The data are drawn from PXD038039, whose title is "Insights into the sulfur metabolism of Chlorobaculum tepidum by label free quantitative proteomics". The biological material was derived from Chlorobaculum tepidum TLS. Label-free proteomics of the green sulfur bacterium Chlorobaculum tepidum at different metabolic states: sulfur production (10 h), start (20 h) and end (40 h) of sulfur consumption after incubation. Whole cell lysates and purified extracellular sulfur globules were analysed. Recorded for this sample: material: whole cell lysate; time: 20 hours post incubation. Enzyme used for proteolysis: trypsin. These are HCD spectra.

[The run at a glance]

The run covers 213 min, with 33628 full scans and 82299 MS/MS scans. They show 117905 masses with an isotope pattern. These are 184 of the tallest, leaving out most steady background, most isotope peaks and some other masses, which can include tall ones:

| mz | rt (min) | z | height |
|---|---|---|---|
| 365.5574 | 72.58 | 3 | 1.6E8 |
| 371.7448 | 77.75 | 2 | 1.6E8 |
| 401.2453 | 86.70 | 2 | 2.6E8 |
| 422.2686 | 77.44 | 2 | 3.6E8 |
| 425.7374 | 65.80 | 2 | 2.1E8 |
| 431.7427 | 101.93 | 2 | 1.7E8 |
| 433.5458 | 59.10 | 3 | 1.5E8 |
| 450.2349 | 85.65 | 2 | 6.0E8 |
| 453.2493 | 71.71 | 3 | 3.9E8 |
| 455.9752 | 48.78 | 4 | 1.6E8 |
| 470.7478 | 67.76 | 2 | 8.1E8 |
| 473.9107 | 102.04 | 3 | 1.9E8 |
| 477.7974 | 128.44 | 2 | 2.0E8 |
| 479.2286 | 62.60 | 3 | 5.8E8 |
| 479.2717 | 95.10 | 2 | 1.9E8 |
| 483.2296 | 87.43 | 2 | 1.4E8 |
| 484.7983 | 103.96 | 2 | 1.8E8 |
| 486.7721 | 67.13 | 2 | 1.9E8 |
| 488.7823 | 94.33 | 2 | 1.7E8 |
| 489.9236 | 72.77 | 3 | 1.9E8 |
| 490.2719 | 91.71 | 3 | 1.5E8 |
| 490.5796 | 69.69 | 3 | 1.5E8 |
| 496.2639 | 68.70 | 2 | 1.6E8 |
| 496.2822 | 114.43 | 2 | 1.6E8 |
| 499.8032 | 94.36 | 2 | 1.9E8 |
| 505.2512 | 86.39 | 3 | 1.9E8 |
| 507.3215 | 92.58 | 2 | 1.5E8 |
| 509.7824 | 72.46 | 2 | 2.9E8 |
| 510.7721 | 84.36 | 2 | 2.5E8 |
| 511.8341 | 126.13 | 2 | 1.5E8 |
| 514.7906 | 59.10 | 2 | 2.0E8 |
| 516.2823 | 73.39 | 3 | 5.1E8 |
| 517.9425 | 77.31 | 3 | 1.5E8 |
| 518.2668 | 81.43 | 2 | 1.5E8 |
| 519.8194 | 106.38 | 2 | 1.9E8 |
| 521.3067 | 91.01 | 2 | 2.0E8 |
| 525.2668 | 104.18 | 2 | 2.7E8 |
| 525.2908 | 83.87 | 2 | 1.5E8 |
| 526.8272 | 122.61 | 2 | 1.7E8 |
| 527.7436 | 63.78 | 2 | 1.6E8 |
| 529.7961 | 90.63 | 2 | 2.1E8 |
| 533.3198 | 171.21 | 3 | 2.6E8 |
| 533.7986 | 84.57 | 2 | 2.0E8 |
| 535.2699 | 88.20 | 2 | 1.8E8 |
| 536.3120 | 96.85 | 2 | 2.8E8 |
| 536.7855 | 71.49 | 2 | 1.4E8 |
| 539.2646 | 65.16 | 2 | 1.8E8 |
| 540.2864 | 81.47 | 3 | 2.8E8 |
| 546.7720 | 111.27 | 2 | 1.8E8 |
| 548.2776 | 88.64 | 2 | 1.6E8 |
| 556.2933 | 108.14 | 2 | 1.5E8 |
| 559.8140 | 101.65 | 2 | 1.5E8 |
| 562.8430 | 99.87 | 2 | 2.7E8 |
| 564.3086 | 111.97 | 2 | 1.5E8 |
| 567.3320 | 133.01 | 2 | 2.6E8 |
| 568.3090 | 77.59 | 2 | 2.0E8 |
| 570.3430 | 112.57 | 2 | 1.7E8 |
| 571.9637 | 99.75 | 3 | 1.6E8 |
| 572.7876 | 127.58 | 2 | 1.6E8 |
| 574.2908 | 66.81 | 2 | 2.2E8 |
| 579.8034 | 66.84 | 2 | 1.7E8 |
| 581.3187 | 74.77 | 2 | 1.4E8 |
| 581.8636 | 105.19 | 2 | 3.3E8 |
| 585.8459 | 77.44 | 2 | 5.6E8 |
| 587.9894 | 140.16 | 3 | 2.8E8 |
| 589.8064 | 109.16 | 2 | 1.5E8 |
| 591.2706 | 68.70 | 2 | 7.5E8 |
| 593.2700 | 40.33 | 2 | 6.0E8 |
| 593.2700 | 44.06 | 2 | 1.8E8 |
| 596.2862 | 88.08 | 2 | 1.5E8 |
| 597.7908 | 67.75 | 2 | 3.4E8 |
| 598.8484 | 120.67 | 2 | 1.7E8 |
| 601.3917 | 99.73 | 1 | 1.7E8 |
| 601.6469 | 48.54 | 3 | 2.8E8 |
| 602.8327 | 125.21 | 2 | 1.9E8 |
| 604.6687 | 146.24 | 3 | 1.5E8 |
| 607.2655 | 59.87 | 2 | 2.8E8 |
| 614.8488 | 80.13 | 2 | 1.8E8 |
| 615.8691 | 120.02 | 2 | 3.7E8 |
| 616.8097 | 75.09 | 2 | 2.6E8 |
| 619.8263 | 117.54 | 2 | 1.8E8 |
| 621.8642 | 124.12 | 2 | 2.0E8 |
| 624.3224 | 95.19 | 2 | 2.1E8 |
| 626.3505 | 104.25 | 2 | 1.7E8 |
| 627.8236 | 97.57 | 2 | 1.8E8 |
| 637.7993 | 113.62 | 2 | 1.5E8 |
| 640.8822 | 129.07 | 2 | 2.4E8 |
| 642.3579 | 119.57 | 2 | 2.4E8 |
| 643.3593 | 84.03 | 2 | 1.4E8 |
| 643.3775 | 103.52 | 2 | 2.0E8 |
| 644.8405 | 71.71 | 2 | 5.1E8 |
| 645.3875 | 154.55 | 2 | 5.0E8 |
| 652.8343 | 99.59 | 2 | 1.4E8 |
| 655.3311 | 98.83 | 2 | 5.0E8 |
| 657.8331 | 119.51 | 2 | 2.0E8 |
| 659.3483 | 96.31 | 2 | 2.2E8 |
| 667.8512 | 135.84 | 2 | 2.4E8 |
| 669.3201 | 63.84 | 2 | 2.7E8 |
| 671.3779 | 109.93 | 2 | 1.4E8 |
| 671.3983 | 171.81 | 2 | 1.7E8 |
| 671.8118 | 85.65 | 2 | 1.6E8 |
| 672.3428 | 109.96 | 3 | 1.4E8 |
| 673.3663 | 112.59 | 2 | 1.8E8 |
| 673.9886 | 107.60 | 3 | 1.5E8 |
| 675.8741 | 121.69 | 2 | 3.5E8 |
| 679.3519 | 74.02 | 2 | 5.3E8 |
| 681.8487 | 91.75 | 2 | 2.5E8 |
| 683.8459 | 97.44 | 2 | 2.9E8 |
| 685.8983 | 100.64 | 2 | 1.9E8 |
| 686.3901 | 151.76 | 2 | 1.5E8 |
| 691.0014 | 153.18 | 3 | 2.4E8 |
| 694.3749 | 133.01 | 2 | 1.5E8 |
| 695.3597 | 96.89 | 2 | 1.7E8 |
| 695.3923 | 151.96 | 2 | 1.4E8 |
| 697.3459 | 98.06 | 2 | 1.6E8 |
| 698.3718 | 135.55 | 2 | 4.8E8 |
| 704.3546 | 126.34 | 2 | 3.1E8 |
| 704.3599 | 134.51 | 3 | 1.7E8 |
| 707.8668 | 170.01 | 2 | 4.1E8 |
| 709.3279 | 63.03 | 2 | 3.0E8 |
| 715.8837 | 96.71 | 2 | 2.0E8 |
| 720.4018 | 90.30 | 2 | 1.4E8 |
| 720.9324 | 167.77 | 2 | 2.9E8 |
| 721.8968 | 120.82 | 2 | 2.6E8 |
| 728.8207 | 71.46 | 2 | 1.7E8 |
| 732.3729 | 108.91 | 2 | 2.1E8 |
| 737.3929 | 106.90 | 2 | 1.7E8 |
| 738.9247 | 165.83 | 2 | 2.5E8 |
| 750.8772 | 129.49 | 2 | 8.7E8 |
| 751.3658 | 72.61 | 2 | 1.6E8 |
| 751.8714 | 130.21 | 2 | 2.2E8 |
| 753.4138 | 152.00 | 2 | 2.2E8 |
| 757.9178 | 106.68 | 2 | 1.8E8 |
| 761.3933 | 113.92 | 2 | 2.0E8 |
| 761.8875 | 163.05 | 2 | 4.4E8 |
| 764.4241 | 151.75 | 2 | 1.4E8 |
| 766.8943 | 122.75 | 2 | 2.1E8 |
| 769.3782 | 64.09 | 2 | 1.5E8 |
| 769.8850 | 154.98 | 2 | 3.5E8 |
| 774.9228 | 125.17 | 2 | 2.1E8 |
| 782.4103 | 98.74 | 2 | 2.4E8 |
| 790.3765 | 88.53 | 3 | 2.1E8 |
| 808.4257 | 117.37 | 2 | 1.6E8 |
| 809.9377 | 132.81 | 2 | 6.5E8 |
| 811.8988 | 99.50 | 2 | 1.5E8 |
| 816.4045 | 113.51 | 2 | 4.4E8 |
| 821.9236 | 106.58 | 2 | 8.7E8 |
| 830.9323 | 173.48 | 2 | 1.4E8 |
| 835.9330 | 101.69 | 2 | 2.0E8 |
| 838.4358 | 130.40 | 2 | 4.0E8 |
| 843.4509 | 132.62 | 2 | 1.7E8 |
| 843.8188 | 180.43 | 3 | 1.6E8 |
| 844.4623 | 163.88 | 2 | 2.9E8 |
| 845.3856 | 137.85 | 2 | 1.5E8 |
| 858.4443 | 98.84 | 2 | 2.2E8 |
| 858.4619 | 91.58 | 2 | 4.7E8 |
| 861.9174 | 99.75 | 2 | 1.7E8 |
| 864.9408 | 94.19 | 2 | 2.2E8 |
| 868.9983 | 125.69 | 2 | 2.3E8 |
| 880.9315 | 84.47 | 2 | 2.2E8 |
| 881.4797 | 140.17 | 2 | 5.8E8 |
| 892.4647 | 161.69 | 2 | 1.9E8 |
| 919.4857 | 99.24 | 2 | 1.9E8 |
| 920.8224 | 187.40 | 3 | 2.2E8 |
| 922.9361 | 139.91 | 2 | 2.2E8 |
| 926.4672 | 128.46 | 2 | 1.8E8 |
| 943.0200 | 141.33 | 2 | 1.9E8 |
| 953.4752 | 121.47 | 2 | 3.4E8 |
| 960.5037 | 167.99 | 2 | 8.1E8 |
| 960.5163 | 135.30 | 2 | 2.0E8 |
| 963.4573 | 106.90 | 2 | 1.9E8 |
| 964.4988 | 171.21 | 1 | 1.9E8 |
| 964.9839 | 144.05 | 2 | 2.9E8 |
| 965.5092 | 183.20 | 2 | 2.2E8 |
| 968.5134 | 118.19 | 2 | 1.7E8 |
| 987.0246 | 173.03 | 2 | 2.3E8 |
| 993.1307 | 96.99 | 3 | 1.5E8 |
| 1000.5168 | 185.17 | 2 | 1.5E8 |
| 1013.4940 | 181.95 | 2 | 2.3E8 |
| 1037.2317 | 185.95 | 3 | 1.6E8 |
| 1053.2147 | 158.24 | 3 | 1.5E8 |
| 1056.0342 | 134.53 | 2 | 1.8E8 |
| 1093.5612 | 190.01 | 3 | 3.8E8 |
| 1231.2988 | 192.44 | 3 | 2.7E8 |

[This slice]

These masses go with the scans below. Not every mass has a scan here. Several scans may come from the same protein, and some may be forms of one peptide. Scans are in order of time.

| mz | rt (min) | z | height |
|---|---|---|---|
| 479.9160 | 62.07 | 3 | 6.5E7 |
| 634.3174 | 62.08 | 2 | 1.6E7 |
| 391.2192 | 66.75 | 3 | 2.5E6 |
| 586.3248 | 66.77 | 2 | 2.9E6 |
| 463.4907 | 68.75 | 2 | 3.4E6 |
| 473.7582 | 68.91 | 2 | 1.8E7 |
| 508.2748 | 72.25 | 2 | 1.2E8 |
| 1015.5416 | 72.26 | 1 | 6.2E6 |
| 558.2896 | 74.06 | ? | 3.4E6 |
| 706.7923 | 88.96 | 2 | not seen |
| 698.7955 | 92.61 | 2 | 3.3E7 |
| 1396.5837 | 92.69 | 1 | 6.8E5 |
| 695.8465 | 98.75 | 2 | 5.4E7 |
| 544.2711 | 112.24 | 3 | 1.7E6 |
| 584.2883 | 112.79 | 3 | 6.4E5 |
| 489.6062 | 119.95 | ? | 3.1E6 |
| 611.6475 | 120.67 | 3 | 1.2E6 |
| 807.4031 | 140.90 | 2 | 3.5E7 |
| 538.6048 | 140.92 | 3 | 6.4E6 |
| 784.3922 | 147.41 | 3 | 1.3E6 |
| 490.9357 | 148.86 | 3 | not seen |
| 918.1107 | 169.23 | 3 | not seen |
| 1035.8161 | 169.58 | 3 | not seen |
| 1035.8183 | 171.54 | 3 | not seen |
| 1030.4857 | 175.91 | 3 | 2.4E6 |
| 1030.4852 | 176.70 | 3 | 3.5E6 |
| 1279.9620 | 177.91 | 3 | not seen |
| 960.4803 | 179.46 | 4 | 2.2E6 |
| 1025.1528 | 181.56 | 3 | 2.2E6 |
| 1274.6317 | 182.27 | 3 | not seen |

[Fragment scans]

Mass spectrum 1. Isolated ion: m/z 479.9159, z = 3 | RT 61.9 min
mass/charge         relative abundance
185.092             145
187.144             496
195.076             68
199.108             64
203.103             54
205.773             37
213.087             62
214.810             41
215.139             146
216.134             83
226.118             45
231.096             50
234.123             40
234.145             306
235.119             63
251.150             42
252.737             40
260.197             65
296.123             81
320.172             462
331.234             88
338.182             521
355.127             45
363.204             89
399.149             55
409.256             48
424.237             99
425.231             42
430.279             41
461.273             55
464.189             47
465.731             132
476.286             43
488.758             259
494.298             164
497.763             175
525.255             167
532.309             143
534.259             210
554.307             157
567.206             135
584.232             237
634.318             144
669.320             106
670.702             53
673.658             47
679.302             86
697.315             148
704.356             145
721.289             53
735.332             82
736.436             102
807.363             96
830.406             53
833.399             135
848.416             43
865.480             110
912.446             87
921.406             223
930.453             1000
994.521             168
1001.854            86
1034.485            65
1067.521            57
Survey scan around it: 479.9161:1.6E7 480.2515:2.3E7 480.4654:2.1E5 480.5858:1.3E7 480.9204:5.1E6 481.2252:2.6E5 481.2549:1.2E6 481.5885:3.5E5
Peak labels:
- y2-18, 216.134
- y2, 234.145
- internal-SIH-18, 320.172
- internal-SIH, 338.182
- internal-PEGD, 399.149
- y4, 461.273
- y9(2+), 465.731
- y10-18(2+), 525.255
- y5, 532.309
- y10(2+), 534.259
- internal-PEGDAN, 584.232
- y12(2+), 634.318
- y7, 704.356
- y8, 833.399
- y9-18, 912.446
- y9, 930.453
- y10, 1067.521
Putative IDs:
1. AVSIHPEGDANISK | almost certain, 99%
From: Sulfide-quinone reductase, putative (CT0117, Q8KG51)
Likely interfering peptide: ETTIEENKYAIK [z=3] - b2 231.096, y2 260.197, y3 331.234, y4 494.298, y6 736.436, y7 865.480, y8 994.521

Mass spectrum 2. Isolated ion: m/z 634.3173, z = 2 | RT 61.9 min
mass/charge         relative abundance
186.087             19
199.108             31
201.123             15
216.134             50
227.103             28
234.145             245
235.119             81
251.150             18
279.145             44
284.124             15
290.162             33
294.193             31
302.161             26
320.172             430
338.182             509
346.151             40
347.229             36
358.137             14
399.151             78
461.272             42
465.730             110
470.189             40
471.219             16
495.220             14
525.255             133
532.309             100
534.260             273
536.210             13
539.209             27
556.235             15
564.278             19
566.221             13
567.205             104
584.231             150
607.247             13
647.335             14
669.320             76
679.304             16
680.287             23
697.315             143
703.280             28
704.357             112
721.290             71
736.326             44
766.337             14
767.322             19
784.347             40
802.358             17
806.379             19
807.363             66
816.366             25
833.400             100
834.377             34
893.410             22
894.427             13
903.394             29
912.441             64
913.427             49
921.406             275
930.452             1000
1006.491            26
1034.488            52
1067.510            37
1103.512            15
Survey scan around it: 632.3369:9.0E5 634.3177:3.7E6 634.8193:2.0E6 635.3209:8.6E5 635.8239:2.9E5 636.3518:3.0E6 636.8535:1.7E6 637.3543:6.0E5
Relative to scan 1, the neutral mass is about 170.11 Da lighter. The two peak together, so the shorter may have broken off the longer in the ion source. Recurring here: scan 1's y4, y5, y7, y8, y9, y9(2+), y10 and y10(2+).
Peak labels:
- internal-AN, 186.087
- internal-PE-28, 199.108
- b2, 201.123
- y2-18, 216.134
- internal-PE, 227.103
- y2, 234.145
- internal-HP, 235.119
- internal-IH, 251.150
- internal-PEG, 284.124
- b3-18, 320.172
- b3, 338.182
- y3, 347.229
- internal-GDAN, 358.137
- internal-PEGD, 399.151
- y4, 461.272
- y9(2+), 465.730
- internal-PEGDA, 470.189
- y10-18(2+), 525.255
- y5, 532.309
- y10(2+), 534.260
- b5, 564.278
- internal-PEGDAN, 584.231
- y6, 647.335
- y7, 704.357
- b7, 736.326
- b8, 807.363
- y8, 833.400
- a9, 893.410
- b9-18, 903.394
- y9-18, 912.441
- y9-17, 913.427
- b9, 921.406
- y9, 930.452
- a10, 1006.491
- b10, 1034.488
- y10, 1067.510
- b11-18, 1103.512
Putative IDs:
1. SIHPEGDANISK | almost certain, 99%
From: Sulfide-quinone reductase, putative (CT0117, Q8KG51)

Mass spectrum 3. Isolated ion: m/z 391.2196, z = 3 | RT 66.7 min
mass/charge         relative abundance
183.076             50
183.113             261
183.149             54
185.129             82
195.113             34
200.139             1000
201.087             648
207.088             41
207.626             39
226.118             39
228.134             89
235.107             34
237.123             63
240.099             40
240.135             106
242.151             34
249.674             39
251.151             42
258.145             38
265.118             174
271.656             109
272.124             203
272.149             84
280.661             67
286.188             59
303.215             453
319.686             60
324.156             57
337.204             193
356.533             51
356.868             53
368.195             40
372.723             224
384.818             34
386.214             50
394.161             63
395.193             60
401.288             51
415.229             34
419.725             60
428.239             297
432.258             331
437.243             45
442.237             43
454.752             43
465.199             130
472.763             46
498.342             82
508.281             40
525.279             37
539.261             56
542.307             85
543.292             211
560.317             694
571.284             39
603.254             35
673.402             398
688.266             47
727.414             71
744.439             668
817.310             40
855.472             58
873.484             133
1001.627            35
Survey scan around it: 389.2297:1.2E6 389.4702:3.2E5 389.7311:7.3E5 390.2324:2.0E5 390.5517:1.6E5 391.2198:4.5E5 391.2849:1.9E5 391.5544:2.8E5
Peak labels:
- internal-AE-18, 183.076
- internal-IA, 185.129
- a2, 200.139
- internal-AE, 201.087
- y3-18(2+), 207.626
- b2, 228.134
- internal-EK-18, 240.135
- internal-LQ, 242.151
- internal-EK, 258.145
- y4-18(2+), 271.656
- internal-AEA, 272.124
- y4-17(2+), 272.149
- y4(2+), 280.661
- y2-17, 286.188
- y2, 303.215
- y5(2+), 337.204
- y6(2+), 372.723
- y3-17, 415.229
- y7-18(2+), 428.239
- y3, 432.258
- y7(2+), 437.243
- y8(2+), 472.763
- y4-18, 542.307
- y4-17, 543.292
- y4, 560.317
- y5, 673.402
- y6-17, 727.414
- y6, 744.439
- y7-18, 855.472
- y7, 873.484
Putative IDs:
1. NIAEALQEKR | almost certain, 99%
From: Elongation factor G (fusA-1, Q8KAG9)

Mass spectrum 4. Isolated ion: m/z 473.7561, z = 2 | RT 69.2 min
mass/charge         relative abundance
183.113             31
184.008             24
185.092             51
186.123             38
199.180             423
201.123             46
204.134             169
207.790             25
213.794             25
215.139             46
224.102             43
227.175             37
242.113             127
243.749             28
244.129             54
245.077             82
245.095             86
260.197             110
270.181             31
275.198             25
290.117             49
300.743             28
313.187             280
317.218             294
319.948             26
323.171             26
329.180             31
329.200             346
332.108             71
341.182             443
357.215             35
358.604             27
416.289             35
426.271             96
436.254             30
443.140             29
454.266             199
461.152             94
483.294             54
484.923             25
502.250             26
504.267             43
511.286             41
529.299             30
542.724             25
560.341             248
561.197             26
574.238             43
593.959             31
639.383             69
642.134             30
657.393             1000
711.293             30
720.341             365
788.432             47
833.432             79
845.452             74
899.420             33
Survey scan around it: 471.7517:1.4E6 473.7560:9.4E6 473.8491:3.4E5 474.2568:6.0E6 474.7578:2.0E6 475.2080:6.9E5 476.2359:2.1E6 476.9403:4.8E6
Peak labels:
- y2-18, 186.123
- y2, 204.134
- internal-PSG-18, 224.102
- internal-PSG, 242.113
- internal-SGV, 244.129
- internal-GVI, 270.181
- b3, 290.117
- y3, 317.218
- y7(2+), 329.200
- internal-PSGV, 341.182
- internal-SGVI, 357.215
- y4, 416.289
- internal-PSGVI, 454.266
- internal-PSGVIG, 511.286
- y6, 560.341
- y7-18, 639.383
- y7, 657.393
- y8, 788.432
- y9, 845.452
Putative IDs:
1. TGMPSGVIGK | almost certain, 99%
From: Sulfide-quinone reductase, putative (CT0117, Q8KG51)

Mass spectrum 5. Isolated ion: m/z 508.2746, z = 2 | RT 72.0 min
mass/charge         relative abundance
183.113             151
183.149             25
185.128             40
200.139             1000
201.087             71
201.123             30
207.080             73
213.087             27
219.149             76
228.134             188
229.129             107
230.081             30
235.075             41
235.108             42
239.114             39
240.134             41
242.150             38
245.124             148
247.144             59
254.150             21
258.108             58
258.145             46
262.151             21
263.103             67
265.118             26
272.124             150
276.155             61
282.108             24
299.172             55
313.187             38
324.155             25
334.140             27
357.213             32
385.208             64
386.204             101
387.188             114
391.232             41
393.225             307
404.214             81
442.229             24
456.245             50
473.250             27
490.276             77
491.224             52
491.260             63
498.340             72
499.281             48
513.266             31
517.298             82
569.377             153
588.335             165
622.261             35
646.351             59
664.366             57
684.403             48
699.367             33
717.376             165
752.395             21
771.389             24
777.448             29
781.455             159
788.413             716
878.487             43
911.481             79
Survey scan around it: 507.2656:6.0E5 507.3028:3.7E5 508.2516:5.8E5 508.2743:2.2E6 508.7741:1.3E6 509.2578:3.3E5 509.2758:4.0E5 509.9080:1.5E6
Against scan 3, this peptide measures about 156.10 Da lighter. The peaks in common include scan 3's b2. Moved by the same mass: that scan's y3 to 276.155 (y2 here), y4 to 404.214 (y3 here), y5 to 517.298 (y4 here), y6 to 588.335 (y5 here), y7 to 717.376 (y6 here).
Peak labels:
- internal-IA, 185.128
- a2, 200.139
- internal-AE, 201.087
- b2, 228.134
- internal-LQ, 242.150
- internal-QE, 258.108
- y2-18, 258.145
- internal-AEA, 272.124
- y2, 276.155
- b3, 299.172
- internal-ALQ, 313.187
- internal-IAEA, 385.208
- y3-18, 386.204
- y3-17, 387.188
- y3, 404.214
- internal-EALQ, 442.229
- y4, 517.298
- y5, 588.335
- y6-18, 699.367
- y6, 717.376
- y7-17, 771.389
- y7, 788.413
Putative IDs:
1. NIAEALQEK | almost certain, 99%
From: Elongation factor G (fusA-1, Q8KAG9)

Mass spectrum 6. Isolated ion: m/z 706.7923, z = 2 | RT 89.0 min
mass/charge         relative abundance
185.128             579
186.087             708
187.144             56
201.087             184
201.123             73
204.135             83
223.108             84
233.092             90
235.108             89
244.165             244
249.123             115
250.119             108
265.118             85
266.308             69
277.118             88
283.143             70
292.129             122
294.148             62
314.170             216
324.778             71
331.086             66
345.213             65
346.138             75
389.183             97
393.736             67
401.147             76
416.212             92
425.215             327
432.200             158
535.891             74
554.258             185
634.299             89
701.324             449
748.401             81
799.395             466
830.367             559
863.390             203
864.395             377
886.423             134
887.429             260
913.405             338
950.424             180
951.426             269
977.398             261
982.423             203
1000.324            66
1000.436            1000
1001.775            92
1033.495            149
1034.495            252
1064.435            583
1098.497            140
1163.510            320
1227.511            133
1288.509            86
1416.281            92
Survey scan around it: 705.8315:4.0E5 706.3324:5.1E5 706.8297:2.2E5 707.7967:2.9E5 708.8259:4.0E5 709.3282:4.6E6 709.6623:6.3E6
Peak labels:
- b2, 186.087
- y3, 425.215
- y4, 554.258
- y5, 701.324
- y6, 830.367
- y7-64, 913.405
- y7, 977.398
- y8-64, 1000.436
- y8, 1064.435
Putative IDs:
1. ANYSM[+15.9949]EFESYR | almost certain, 99%
From: Elongation factor G (fusA-1, Q8KAG9)

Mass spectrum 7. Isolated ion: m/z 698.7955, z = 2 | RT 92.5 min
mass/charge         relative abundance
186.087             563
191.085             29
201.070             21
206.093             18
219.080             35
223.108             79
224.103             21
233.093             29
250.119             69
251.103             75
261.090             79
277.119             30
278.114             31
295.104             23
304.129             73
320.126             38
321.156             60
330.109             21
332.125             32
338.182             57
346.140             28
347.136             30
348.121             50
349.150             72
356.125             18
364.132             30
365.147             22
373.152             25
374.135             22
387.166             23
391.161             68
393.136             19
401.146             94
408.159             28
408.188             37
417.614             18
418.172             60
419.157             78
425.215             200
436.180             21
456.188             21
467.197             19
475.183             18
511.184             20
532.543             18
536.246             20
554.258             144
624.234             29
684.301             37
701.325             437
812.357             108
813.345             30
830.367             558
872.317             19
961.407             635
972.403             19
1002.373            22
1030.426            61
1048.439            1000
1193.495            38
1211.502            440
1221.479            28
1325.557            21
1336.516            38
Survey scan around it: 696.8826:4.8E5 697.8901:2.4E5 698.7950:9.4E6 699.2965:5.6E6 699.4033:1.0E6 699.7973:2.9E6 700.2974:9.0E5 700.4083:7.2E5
Compared with scan 6, this peptide measures about 15.99 Da lighter. Recurring here: scan 6's b2, y3, y4, y5 and y6. Moved by the same mass: that scan's y7 to 961.407, y8 to 1048.439.
Peak labels:
- b2, 186.087
- internal-SM-28, 191.085
- internal-SM-18, 201.070
- internal-SM, 219.080
- internal-YS-28, 223.108
- internal-YS-18, 233.093
- internal-NY-28, 250.119
- internal-YS, 251.103
- internal-ME, 261.090
- internal-EF, 277.119
- internal-NY, 278.114
- a3, 321.156
- internal-SME-18, 330.109
- b3-17, 332.125
- y2, 338.182
- internal-NYS-18, 347.136
- internal-SME, 348.121
- b3, 349.150
- internal-NYS, 365.147
- internal-MEF, 408.159
- y3-17, 408.188
- b4-18, 418.172
- b4-17, 419.157
- y3, 425.215
- b4, 436.180
- internal-YSME, 511.184
- y4-18, 536.246
- y4, 554.258
- y5-17, 684.301
- y5, 701.325
- y6-18, 812.357
- y6-17, 813.345
- y6, 830.367
- y7, 961.407
- y8-18, 1030.426
- y8, 1048.439
- y9-18, 1193.495
- y9, 1211.502
- y10, 1325.557
Putative IDs:
1. ANYSMEFESYR | almost certain, 99%
From: Elongation factor G (fusA-1, Q8KAG9)

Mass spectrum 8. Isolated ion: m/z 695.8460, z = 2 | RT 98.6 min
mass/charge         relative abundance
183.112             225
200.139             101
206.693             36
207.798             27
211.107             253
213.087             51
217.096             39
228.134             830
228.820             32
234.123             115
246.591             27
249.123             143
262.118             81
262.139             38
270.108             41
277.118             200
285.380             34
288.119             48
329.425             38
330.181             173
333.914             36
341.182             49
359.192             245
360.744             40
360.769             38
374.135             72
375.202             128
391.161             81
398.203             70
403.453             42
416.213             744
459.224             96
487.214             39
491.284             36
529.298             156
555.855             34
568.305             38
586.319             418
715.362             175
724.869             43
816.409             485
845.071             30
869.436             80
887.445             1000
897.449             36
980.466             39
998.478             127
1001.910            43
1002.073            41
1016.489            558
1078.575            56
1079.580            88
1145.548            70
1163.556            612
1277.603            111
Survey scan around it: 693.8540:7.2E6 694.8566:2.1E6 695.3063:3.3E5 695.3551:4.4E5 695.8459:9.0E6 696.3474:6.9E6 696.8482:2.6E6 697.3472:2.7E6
Peak labels:
- a2, 200.139
- b2-17, 211.107
- internal-PD, 213.087
- b2, 228.134
- internal-NF-28, 234.123
- internal-FE-28, 249.123
- internal-NF, 262.118
- y2, 262.139
- internal-GPD, 270.108
- internal-FE, 277.118
- internal-TEG, 288.119
- y3-18, 341.182
- y3, 359.192
- b3, 375.202
- internal-NFE, 391.161
- y4-18, 398.203
- y4, 416.213
- b4-17, 487.214
- y5, 529.298
- y6-18, 568.305
- y6, 586.319
- y7, 715.362
- y8, 816.409
- y9-18, 869.436
- y9, 887.445
- y10-18, 998.478
- y10, 1016.489
- y11-18, 1145.548
- y11, 1163.556
- y12, 1277.603
Putative IDs:
1. LNFEATEGLGPDK | almost certain, 99%
From: Sulfide-quinone reductase, putative (CT0117, Q8KG51)

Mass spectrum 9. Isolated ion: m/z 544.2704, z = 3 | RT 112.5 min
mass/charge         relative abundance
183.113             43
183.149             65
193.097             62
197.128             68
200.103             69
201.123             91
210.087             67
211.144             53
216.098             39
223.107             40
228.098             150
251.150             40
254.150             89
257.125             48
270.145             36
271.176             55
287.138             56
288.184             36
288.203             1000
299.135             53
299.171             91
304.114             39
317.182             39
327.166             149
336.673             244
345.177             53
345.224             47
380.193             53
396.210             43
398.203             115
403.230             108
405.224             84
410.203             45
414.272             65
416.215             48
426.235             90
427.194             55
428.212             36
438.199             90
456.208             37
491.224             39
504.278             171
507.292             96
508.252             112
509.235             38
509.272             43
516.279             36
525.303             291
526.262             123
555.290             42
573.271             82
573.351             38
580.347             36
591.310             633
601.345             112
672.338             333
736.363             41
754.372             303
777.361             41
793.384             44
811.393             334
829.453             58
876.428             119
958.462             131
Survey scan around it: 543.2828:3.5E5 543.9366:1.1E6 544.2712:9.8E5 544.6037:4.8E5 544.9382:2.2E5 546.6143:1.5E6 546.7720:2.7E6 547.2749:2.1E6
Peak labels:
- internal-LS-18, 183.113
- internal-PL-28, 183.149
- b2, 197.128
- internal-LS, 201.123
- internal-PL, 211.144
- internal-SQ, 216.098
- y2-17, 271.176
- y2, 288.203
- internal-STD, 304.114
- y3, 403.230
- internal-PLSQ, 426.235
- y4, 504.278
- b5-18, 507.292
- b5, 525.303
- internal-PLSQM[+15.9949], 573.271
- y5, 591.310
- b6, 672.338
- y6-18, 736.363
- y6, 754.372
- y7-18, 793.384
- y7, 811.393
- b8, 876.428
- y8, 958.462
Putative IDs:
1. VPLSQM[+15.9949]FGYSTDLR with an M+1 precursor | almost certain, 99%
From: Elongation factor G (fusA-1, Q8KAG9)

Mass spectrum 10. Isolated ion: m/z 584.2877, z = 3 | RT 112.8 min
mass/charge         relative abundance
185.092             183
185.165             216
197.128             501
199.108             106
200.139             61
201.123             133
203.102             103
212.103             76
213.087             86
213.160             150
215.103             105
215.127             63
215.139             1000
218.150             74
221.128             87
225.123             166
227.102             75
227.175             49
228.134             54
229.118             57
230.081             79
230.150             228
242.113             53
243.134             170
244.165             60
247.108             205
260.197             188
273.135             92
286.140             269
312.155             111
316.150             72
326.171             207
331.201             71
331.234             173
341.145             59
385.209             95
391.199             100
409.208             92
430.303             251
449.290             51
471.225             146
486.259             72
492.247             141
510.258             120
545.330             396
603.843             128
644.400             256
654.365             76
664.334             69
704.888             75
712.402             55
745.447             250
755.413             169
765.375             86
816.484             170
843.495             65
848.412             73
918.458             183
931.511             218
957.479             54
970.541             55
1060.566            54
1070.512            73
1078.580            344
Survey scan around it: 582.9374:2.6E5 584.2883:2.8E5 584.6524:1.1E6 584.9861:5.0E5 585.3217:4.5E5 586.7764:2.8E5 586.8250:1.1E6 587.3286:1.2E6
Peak labels: -
Putative IDs: unassigned
A peptide near this m/z would explain some peaks: EITTTKFDATVDVAIK [z=3] - b2 243.134, y2 260.197, y3 331.234, y4 430.303, y5 545.330, y6 644.400, y7 745.447, y8 816.484, y9 931.511, y10 1078.580

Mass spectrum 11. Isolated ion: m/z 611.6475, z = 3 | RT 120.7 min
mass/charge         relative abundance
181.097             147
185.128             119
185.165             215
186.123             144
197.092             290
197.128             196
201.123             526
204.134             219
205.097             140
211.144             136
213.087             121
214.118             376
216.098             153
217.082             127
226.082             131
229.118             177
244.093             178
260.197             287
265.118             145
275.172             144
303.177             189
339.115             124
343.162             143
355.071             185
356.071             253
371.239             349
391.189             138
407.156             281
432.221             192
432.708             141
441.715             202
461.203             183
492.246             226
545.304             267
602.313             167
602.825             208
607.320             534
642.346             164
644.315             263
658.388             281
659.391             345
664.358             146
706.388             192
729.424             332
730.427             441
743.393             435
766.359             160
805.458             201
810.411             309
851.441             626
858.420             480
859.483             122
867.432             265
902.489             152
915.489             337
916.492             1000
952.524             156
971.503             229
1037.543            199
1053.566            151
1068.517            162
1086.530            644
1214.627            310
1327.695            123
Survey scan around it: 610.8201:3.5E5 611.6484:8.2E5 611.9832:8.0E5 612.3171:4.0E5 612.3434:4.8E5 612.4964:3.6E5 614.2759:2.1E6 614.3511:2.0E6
Peak labels: -
Putative IDs: no peptide assigned
A peptide near this m/z would explain some peaks: TGFGEALLEAGR [z=2] - y3 303.177, y4 432.221, y5 545.304, y6 658.388, y7 729.424, y9 915.489

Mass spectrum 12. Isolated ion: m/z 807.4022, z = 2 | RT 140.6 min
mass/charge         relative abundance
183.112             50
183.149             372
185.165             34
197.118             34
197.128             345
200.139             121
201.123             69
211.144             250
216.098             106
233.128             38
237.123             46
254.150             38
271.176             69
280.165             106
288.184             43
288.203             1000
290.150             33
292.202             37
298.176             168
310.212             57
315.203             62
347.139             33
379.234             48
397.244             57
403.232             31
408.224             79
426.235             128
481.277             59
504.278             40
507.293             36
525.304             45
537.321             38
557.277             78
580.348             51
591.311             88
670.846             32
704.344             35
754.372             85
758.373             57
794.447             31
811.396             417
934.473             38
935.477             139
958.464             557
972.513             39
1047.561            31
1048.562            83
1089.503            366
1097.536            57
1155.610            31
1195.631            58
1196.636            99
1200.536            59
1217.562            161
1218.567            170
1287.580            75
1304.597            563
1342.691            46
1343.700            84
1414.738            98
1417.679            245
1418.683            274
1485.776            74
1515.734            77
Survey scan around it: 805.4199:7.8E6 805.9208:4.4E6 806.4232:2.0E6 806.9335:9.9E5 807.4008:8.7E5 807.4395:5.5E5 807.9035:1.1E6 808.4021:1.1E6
Peak labels:
- internal-LS-18, 183.112
- internal-PL-28, 183.149
- b2, 197.128
- internal-LS, 201.123
- internal-PL, 211.144
- internal-SQ, 216.098
- y2-17, 271.176
- internal-PLS-18, 280.165
- y2, 288.203
- b3-18, 292.202
- internal-PLS, 298.176
- b3, 310.212
- internal-SQM, 347.139
- b4-18, 379.234
- b4, 397.244
- y3, 403.232
- internal-PLSQ, 426.235
- y4, 504.278
- b5-18, 507.293
- b5, 525.304
- internal-PLSQM, 557.277
- y5, 591.311
- internal-PLSQMF, 704.344
- y6, 754.372
- y7, 811.396
- y8, 958.464
- y9, 1089.503
- y10-17, 1200.536
- y10, 1217.562
- y10 isotope, 1218.567
- y11-17, 1287.580
- y11, 1304.597
- y12, 1417.679
- y12 isotope, 1418.683
Putative IDs:
1. VPLSQMFGYSTDLR | almost certain, 99%
From: Elongation factor G (fusA-1, Q8KAG9)

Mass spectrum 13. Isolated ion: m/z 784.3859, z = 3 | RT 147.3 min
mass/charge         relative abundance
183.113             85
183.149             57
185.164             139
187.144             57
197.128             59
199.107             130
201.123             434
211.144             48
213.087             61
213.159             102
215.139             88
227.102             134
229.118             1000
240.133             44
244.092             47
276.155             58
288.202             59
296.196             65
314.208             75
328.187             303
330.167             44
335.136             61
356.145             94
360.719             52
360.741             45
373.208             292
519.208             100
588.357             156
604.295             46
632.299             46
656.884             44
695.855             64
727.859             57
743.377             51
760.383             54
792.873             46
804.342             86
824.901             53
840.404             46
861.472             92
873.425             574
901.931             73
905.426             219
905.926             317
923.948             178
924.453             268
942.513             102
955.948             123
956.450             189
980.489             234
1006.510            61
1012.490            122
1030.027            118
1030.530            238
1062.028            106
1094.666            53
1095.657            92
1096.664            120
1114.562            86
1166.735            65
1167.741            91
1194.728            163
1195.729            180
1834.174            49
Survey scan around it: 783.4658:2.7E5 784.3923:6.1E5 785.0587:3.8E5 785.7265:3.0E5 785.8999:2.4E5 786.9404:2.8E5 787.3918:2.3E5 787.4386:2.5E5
Peak labels:
- a2, 201.123
- b2, 229.118
- internal-VIT-18, 296.196
- internal-VIT, 314.208
- b3, 328.187
- internal-PEE, 356.145
- internal-PEEY, 519.208
- y5, 588.357
- y13-64(2+), 695.855
- y13(2+), 727.859
- y7-17, 743.377
- y16-64(2+), 873.425
- y16(2+), 905.426
- y16(2+) isotope, 905.926
- y17-64(2+), 923.948
- y17-64(2+) isotope, 924.453
- y9-64, 942.513
- y17(2+), 955.948
- y17(2+) isotope, 956.450
- y18-64(2+), 980.489
- y9, 1006.510
- y18(2+), 1012.490
- y19-64(2+), 1030.027
- y19-64(2+) isotope, 1030.530
- y19(2+), 1062.028
- y11-64, 1114.562
Putative IDs:
1. VEVITPEEYLGDVM[+15.9949]GDLSGRR | highly likely, 90%
From: Elongation factor G (fusA-1, Q8KAG9)

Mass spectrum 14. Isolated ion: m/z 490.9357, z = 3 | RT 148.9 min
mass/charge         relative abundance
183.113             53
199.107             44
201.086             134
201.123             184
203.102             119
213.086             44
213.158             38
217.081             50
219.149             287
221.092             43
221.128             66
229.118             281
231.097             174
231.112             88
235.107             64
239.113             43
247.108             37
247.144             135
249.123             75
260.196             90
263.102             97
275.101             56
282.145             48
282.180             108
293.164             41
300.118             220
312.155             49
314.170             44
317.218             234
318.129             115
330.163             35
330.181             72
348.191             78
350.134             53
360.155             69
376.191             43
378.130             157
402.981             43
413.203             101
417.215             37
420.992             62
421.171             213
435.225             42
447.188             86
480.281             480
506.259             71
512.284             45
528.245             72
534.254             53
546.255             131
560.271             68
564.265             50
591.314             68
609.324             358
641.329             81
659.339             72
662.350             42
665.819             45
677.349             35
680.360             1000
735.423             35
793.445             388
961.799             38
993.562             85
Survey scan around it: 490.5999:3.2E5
Peak labels:
- internal-SL-18, 183.113
- internal-AE, 201.086
- internal-SL, 201.123
- internal-TE-28, 203.102
- internal-TE-18, 213.086
- internal-ES, 217.081
- a2, 219.149
- internal-YG, 221.092
- internal-FT-28, 221.128
- internal-TE, 231.097
- internal-FT-18, 231.112
- b2, 247.144
- internal-FT, 249.123
- y2, 260.196
- internal-TES-18, 300.118
- internal-ESL-18, 312.155
- internal-LAE, 314.170
- y3, 317.218
- internal-TES, 318.129
- internal-ESL, 330.163
- b3-18, 330.181
- b3, 348.191
- internal-EYG, 350.134
- internal-AEYG, 421.171
- y4, 480.281
- b5-18, 546.255
- b5, 564.265
- y5-18, 591.314
- y5, 609.324
- b6-18, 659.339
- y6-18, 662.350
- b6, 677.349
- y6, 680.360
- y7, 793.445
- y9, 993.562
Putative IDs:
1. VFTESLLAEYGIK with an M+1 precursor | almost certain, 99%
From: Sulfide-quinone reductase, putative (CT0117, Q8KG51)

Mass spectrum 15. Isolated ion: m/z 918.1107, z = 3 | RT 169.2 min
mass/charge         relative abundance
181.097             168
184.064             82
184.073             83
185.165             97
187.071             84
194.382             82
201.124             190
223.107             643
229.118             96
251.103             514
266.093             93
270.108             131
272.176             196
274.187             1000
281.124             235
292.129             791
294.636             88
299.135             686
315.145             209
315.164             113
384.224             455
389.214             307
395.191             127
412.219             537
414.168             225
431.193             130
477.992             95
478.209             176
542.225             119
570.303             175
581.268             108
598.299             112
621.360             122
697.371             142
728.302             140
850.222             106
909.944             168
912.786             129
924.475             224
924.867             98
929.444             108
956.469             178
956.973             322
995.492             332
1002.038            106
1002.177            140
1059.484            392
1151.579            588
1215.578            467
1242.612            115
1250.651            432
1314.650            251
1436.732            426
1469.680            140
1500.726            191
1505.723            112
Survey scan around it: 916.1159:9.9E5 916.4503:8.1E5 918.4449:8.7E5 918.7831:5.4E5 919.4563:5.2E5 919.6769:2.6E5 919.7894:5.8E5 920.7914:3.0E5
Peak labels:
- a2, 223.107
- b2, 251.103
- y2, 274.187
- internal-PSN-18, 281.124
- internal-PSN, 299.135
- internal-SNI, 315.164
- y3, 389.214
- internal-IPSN, 412.219
- b3, 414.168
- internal-YQW, 478.209
- b4, 542.225
- internal-PSNIW, 598.299
- internal-PSNIWV, 697.371
- b5, 728.302
- y17-64(2+), 924.475
- y17(2+), 956.469
- y17(2+) isotope, 956.973
- y9-64, 995.492
- y9, 1059.484
- y11-64, 1151.579
- y11, 1215.578
- y21-18(2+), 1242.612
- y12-64, 1250.651
- y12, 1314.650
- y13-64, 1436.732
- y13, 1500.726
Putative IDs:
1. SYYQWIPSNIWVGVGHM[+15.9949]TIDDVR | almost certain, 98%
From: Sulfide-quinone reductase, putative (CT0117, Q8KG51)

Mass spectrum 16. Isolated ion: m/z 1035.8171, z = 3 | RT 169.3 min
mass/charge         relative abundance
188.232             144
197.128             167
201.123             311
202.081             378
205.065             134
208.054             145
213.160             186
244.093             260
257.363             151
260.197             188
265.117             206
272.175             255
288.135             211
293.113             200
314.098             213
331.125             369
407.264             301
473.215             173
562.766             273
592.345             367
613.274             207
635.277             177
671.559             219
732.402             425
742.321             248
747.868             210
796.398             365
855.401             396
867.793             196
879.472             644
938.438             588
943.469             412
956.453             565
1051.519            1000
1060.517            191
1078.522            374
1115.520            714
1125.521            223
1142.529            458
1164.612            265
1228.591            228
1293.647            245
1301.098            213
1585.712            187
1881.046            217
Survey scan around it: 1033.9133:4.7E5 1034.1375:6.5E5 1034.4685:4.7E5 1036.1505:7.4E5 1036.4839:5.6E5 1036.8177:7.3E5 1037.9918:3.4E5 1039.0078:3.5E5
Peak labels:
- internal-LS, 201.123
- internal-SN, 202.081
- internal-GM[+15.9949], 205.065
- internal-NE, 244.093
- y2, 260.197
- internal-EY-28, 265.117
- internal-TW, 288.135
- internal-EY, 293.113
- internal-SNE, 331.125
- y3, 407.264
- b10-18(2+), 562.766
- y6, 592.345
- b6, 613.274
- y8-64, 732.402
- b7, 742.321
- y8, 796.398
- b8, 855.401
- y9-64, 879.472
- b9-18, 938.438
- y9, 943.469
- b9, 956.453
- y11-64, 1051.519
- y11, 1115.520
- b10, 1142.529
- y12, 1228.591
- y13-64, 1293.647
- b14, 1585.712
Putative IDs:
1. GLSHM[+15.9949]AELTWISNEYELGDFGM[+15.9949]GGAFIK | highly likely, 90%
From: Sulfide-quinone reductase, putative (CT0117, Q8KG51)

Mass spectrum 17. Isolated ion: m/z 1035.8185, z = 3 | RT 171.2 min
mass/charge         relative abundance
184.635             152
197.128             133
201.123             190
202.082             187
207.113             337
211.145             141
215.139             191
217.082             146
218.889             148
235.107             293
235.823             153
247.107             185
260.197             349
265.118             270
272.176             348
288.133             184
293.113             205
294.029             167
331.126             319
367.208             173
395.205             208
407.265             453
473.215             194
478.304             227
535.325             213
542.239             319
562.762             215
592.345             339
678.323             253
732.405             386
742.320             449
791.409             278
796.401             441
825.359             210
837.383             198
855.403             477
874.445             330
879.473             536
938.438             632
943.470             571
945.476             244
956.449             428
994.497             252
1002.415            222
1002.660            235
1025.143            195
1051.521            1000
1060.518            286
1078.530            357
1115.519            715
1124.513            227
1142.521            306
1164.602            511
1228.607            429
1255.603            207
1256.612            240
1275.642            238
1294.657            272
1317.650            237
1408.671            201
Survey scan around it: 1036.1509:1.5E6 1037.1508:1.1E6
Same precursor as scan 16, but 2 min later. Shared peaks include scan 16's b10, y2, y3, y6, y8, y9, y11 and y12.
Peak labels:
- internal-LT-18, 197.128
- internal-LS, 201.123
- internal-SN, 202.082
- internal-LT, 215.139
- y2, 260.197
- internal-EY-28, 265.118
- internal-TW, 288.133
- internal-EY, 293.113
- internal-SNE, 331.126
- a4, 367.208
- b4, 395.205
- y3, 407.265
- y4, 478.304
- y5, 535.325
- b5, 542.239
- b10-18(2+), 562.762
- y6, 592.345
- b7-64, 678.323
- y8-64, 732.405
- b7, 742.320
- b8-64, 791.409
- y8, 796.401
- b8, 855.403
- y9-64, 879.473
- b9-18, 938.438
- y9, 943.470
- b9, 956.449
- y10-64, 994.497
- y11-64, 1051.521
- b10-64, 1078.530
- y11, 1115.519
- b10-18, 1124.513
- b10, 1142.521
- y12-64, 1164.602
- y12, 1228.607
- b11, 1255.603
- b11 isotope, 1256.612
Putative IDs:
1. GLSHM[+15.9949]AELTWISNEYELGDFGM[+15.9949]GGAFIK | almost certain, 99%
From: Sulfide-quinone reductase, putative (CT0117, Q8KG51)

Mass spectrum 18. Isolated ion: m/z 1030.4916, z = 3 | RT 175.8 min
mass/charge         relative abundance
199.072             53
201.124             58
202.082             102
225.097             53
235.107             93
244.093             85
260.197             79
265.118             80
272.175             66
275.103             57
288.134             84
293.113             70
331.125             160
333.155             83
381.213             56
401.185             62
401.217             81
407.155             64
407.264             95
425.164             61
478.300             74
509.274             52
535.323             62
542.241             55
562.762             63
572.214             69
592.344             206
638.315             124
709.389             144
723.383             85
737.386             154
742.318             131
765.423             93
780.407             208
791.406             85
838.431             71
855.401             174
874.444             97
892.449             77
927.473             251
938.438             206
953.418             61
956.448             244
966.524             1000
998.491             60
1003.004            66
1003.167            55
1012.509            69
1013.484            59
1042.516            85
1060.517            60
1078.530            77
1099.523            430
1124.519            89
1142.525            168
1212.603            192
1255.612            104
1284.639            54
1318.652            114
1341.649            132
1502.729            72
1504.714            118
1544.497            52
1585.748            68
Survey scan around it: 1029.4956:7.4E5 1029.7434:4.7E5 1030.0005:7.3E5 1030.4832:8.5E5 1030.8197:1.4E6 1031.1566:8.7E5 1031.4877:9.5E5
Compared with scan 16, this peptide measures about 15.98 Da lighter. Shared peaks include scan 16's b7, b8, b9, b10, y2, y3 and y6. Shifted by that mass: that scan's y8 to 780.407, y9 to 927.473, y11 to 1099.523, y12 to 1212.603.
Peak labels:
- internal-LS, 201.124
- internal-SN, 202.082
- internal-SH, 225.097
- internal-NE, 244.093
- y2, 260.197
- internal-EY-28, 265.118
- internal-EY-18, 275.103
- internal-TW, 288.134
- internal-EY, 293.113
- internal-SNE, 331.125
- internal-GGAF, 333.155
- internal-LTW, 401.217
- internal-NEY, 407.155
- y3, 407.264
- y4, 478.300
- y5, 535.323
- b5, 542.241
- b10-18(2+), 562.762
- y6, 592.344
- y7, 723.383
- b7, 742.318
- y8, 780.407
- b8-64, 791.406
- b8, 855.401
- b9-64, 892.449
- y9, 927.473
- b9-18, 938.438
- b9, 956.448
- b10-64, 1078.530
- y11, 1099.523
- b10-18, 1124.519
- b10, 1142.525
- y12, 1212.603
- b11, 1255.612
- y13, 1341.649
- y14, 1504.714
Putative IDs:
1. GLSHM[+15.9949]AELTWISNEYELGDFGMGGAFIK | highly likely, 90%
From: Sulfide-quinone reductase, putative (CT0117, Q8KG51)

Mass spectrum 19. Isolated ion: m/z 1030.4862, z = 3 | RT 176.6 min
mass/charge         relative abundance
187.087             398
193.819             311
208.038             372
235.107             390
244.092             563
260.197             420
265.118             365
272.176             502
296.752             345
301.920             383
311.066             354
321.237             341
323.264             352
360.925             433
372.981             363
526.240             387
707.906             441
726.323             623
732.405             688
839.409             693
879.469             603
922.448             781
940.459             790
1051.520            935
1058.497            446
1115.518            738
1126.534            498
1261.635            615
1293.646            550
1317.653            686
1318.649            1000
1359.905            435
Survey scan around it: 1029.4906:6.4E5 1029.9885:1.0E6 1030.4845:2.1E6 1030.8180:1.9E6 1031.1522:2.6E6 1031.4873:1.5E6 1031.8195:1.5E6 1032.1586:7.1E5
Compared with scan 16, this peptide measures about 15.99 Da lighter. Recurring here: that scan's y2 and y11. Moved by the same mass: that scan's b7 to 726.323, b8 to 839.409, b9 to 940.459, b10 to 1126.534.
Peak labels:
- y2, 260.197
- b5, 526.240
- b7, 726.323
- y8-64, 732.405
- b8, 839.409
- y9-64, 879.469
- b9-18, 922.448
- b9, 940.459
- y11-64, 1051.520
- y10, 1058.497
- y11, 1115.518
- b10, 1126.534
- y13-64, 1293.646
Putative IDs:
1. GLSHMAELTWISNEYELGDFGM[+15.9949]GGAFIK | highly likely, 90%
From: Sulfide-quinone reductase, putative (CT0117, Q8KG51)

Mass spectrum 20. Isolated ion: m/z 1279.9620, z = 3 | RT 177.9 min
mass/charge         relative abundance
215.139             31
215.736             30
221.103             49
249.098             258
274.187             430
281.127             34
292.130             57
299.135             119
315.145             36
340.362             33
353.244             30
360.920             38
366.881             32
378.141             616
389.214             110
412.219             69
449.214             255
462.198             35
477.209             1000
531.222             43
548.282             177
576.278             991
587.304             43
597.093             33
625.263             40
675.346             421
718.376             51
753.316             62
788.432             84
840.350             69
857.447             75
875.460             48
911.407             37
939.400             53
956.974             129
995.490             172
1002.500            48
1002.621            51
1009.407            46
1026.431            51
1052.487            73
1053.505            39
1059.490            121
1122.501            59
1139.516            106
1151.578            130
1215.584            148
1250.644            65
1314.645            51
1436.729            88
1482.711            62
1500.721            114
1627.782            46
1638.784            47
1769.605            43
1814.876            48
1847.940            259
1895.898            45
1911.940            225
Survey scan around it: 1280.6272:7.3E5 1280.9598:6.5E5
Compared with scan 15, the neutral mass is about 1085.55 Da heavier. Recurring here: scan 15's y2, y3, y9, y11, y12 and y13. Moved by the same mass: that scan's b4 to 1627.782 (b14 here).
Peak labels:
- internal-TI, 215.139
- a2, 221.103
- b2, 249.098
- y2, 274.187
- internal-SPN-18, 281.127
- internal-YQ, 292.130
- internal-SPN, 299.135
- internal-QW, 315.145
- b3, 378.141
- y3, 389.214
- internal-ISPN, 412.219
- a4, 449.214
- internal-PNSY, 462.198
- b4, 477.209
- a5, 548.282
- b5, 576.278
- b11(2+), 587.304
- internal-PNSYY, 625.263
- b6, 675.346
- y6, 718.376
- internal-PNSYYQ, 753.316
- b7, 788.432
- b8-18, 857.447
- b8, 875.460
- y9-64, 995.490
- y9, 1059.490
- y11-64, 1151.578
- y11, 1215.584
- y12-64, 1250.644
- y12, 1314.645
- y13-64, 1436.729
- y13, 1500.721
- b14, 1627.782
- y16, 1814.876
- y17-64, 1847.940
- y17, 1911.940
Putative IDs:
1. [-17.0265]-QHEVVVISPNSYYQWIPSNIWVGVGHM[+15.9949]TIDDVR | almost certain, 99%
From: Sulfide-quinone reductase, putative (CT0117, Q8KG51)

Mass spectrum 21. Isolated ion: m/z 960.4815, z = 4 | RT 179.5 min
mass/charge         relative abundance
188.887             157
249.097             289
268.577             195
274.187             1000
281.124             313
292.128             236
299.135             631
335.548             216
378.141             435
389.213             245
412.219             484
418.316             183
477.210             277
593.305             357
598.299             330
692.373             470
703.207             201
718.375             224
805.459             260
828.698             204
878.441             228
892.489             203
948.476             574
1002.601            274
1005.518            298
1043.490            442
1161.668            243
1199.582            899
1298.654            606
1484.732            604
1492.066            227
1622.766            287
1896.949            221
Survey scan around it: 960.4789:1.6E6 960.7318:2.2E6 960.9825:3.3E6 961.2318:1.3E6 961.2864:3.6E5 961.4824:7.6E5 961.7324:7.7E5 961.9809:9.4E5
Relative to scan 20, this peptide measures about 1.03 Da heavier. The peaks in common include that scan's y2, y3 and y6.
Peak labels:
- b2-17, 249.097
- y2, 274.187
- internal-SPN-18, 281.124
- internal-YQ, 292.128
- internal-SPN, 299.135
- b3-17, 378.141
- y3, 389.213
- internal-ISPN, 412.219
- b4-17, 477.210
- b5, 593.305
- internal-PSNIW, 598.299
- b6, 692.373
- y6, 718.375
- b7, 805.459
- b8, 892.489
- y17(2+), 948.476
- y9, 1043.490
- y11, 1199.582
- y12, 1298.654
- y13, 1484.732
Putative IDs:
1. QHEVVVISPNSYYQWIPSNIWVGVGHMTIDDVR | highly likely, 90%
From: Sulfide-quinone reductase, putative (CT0117, Q8KG51)

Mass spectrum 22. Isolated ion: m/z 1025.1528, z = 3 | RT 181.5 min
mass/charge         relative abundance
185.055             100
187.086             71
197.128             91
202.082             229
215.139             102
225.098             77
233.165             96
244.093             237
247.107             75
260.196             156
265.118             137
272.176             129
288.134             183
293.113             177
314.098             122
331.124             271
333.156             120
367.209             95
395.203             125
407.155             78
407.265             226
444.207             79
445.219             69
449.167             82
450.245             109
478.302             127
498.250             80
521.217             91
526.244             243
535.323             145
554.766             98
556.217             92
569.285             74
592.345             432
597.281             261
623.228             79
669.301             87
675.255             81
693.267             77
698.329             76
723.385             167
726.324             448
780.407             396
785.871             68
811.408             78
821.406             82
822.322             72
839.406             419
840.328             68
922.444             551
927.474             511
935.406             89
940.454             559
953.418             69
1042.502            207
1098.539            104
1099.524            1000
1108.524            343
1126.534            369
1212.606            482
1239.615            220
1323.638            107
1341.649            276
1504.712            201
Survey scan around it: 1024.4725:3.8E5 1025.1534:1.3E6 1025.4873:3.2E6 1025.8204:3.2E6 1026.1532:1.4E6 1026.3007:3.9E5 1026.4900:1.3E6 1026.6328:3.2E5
Against scan 19, this peptide measures about 16.00 Da lighter. Recurring here: that scan's b5, b7, b8, b9, b10 and y2. Moved by the same mass: that scan's y10 to 1042.502, y11 to 1099.524.
Peak labels:
- internal-LT-18, 197.128
- internal-SN, 202.082
- internal-LT, 215.139
- internal-SH, 225.098
- internal-NE, 244.093
- y2, 260.196
- internal-EY-28, 265.118
- internal-TW, 288.134
- internal-EY, 293.113
- internal-SNE, 331.124
- internal-GGAF, 333.156
- a4, 367.209
- b4, 395.203
- internal-NEY, 407.155
- y3, 407.265
- internal-ISNE, 444.207
- y4, 478.302
- a5, 498.250
- b5, 526.244
- y5, 535.323
- b10-18(2+), 554.766
- a6, 569.285
- y6, 592.345
- b6, 597.281
- a7, 698.329
- y7, 723.385
- b7, 726.324
- y8, 780.407
- a8, 811.408
- b8, 839.406
- b9-18, 922.444
- y9, 927.474
- b9, 940.454
- y10, 1042.502
- a10, 1098.539
- y11, 1099.524
- b10-18, 1108.524
- b10, 1126.534
- y12, 1212.606
- b11, 1239.615
- y13-18, 1323.638
- y13, 1341.649
- y14, 1504.712
Putative IDs:
1. GLSHMAELTWISNEYELGDFGMGGAFIK | almost certain, 99%
From: Sulfide-quinone reductase, putative (CT0117, Q8KG51)

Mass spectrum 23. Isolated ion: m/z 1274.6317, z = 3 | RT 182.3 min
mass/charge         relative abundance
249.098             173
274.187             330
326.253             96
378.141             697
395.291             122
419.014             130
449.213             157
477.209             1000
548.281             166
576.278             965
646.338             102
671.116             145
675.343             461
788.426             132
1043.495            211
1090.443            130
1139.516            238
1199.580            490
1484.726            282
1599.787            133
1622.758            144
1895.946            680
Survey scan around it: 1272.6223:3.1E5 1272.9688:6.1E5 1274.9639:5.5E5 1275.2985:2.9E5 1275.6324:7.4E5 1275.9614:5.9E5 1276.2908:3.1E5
Relative to scan 20, the neutral mass is about 15.99 Da lighter. The peaks in common include that scan's b2, b3, b4, b5, b6, b7 and y2. Moved by the same mass: that scan's y9 to 1043.495, y11 to 1199.580, y13 to 1484.726, y17 to 1895.946.
Peak labels:
- b2, 249.098
- y2, 274.187
- b3, 378.141
- a4, 449.213
- b4, 477.209
- a5, 548.281
- b5, 576.278
- b6, 675.343
- b7, 788.426
- y9, 1043.495
- y11, 1199.580
- y13, 1484.726
- y17, 1895.946
Putative IDs:
1. [-17.0265]-QHEVVVISPNSYYQWIPSNIWVGVGHMTIDDVR | highly likely, 90%
From: Sulfide-quinone reductase, putative (CT0117, Q8KG51)

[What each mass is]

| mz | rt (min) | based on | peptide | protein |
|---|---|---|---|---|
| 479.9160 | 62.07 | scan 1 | AVSIHPEGDANISK | Sulfide-quinone reductase, putative (Q8KG51) |
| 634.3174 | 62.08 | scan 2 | SIHPEGDANISK | Sulfide-quinone reductase, putative (Q8KG51) |
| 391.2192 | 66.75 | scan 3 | NIAEALQEKR | fusA-1 |
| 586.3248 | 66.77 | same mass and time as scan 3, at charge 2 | NIAEALQEKR | fusA-1 |
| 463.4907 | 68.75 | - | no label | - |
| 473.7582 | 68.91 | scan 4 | TGMPSGVIGK | Sulfide-quinone reductase, putative (Q8KG51) |
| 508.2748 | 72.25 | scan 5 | NIAEALQEK | fusA-1 |
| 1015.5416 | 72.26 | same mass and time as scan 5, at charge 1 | NIAEALQEK | fusA-1 |
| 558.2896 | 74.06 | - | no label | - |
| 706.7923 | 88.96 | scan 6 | ANYSM[+15.9949]EFESYR | fusA-1 |
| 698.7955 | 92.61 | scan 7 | ANYSMEFESYR | fusA-1 |
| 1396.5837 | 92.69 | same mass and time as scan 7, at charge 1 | ANYSMEFESYR | fusA-1 |
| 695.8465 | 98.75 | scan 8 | LNFEATEGLGPDK | Sulfide-quinone reductase, putative (Q8KG51) |
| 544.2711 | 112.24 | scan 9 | VPLSQM[+15.9949]FGYSTDLR with an M+1 precursor | fusA-1 |
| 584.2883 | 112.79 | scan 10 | no label | - |
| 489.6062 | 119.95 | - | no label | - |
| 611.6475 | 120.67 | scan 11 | no label | - |
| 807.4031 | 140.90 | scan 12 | VPLSQMFGYSTDLR | fusA-1 |
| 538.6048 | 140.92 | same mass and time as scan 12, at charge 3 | VPLSQMFGYSTDLR | fusA-1 |
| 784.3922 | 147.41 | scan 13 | VEVITPEEYLGDVM[+15.9949]GDLSGRR | fusA-1 |
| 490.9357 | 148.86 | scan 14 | VFTESLLAEYGIK with an M+1 precursor | Sulfide-quinone reductase, putative (Q8KG51) |
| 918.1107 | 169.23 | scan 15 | SYYQWIPSNIWVGVGHM[+15.9949]TIDDVR | Sulfide-quinone reductase, putative (Q8KG51) |
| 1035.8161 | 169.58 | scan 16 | GLSHM[+15.9949]AELTWISNEYELGDFGM[+15.9949]GGAFIK | Sulfide-quinone reductase, putative (Q8KG51) |
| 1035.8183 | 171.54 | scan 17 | GLSHM[+15.9949]AELTWISNEYELGDFGM[+15.9949]GGAFIK | Sulfide-quinone reductase, putative (Q8KG51) |
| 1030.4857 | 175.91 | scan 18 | GLSHM[+15.9949]AELTWISNEYELGDFGMGGAFIK | Sulfide-quinone reductase, putative (Q8KG51) |
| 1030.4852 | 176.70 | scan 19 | GLSHMAELTWISNEYELGDFGM[+15.9949]GGAFIK | Sulfide-quinone reductase, putative (Q8KG51) |
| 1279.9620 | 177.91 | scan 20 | [-17.0265]-QHEVVVISPNSYYQWIPSNIWVGVGHM[+15.9949]TIDDVR | Sulfide-quinone reductase, putative (Q8KG51) |
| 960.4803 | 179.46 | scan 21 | QHEVVVISPNSYYQWIPSNIWVGVGHMTIDDVR | Sulfide-quinone reductase, putative (Q8KG51) |
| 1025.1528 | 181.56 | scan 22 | GLSHMAELTWISNEYELGDFGMGGAFIK | Sulfide-quinone reductase, putative (Q8KG51) |
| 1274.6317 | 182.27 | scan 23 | [-17.0265]-QHEVVVISPNSYYQWIPSNIWVGVGHMTIDDVR | Sulfide-quinone reductase, putative (Q8KG51) |

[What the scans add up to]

- Scans 1, 2, 4, 8, 14, 15, 16, 17, 18, 19, 20, 21, 22 and 23: 8 peptides of Sulfide-quinone reductase, putative (CT0117, Q8KG51). These scans cover residues 27-59, 78-91, 123-135, 198-225, 235-247 and 374-383 of its 485 residues.
- Scans 3, 5, 6, 7, 9, 12 and 13: 5 peptides of Elongation factor G (fusA-1, Q8KAG9). These scans cover residues 615-635, 654-667, 674-684 and 689-698 of its 704 residues.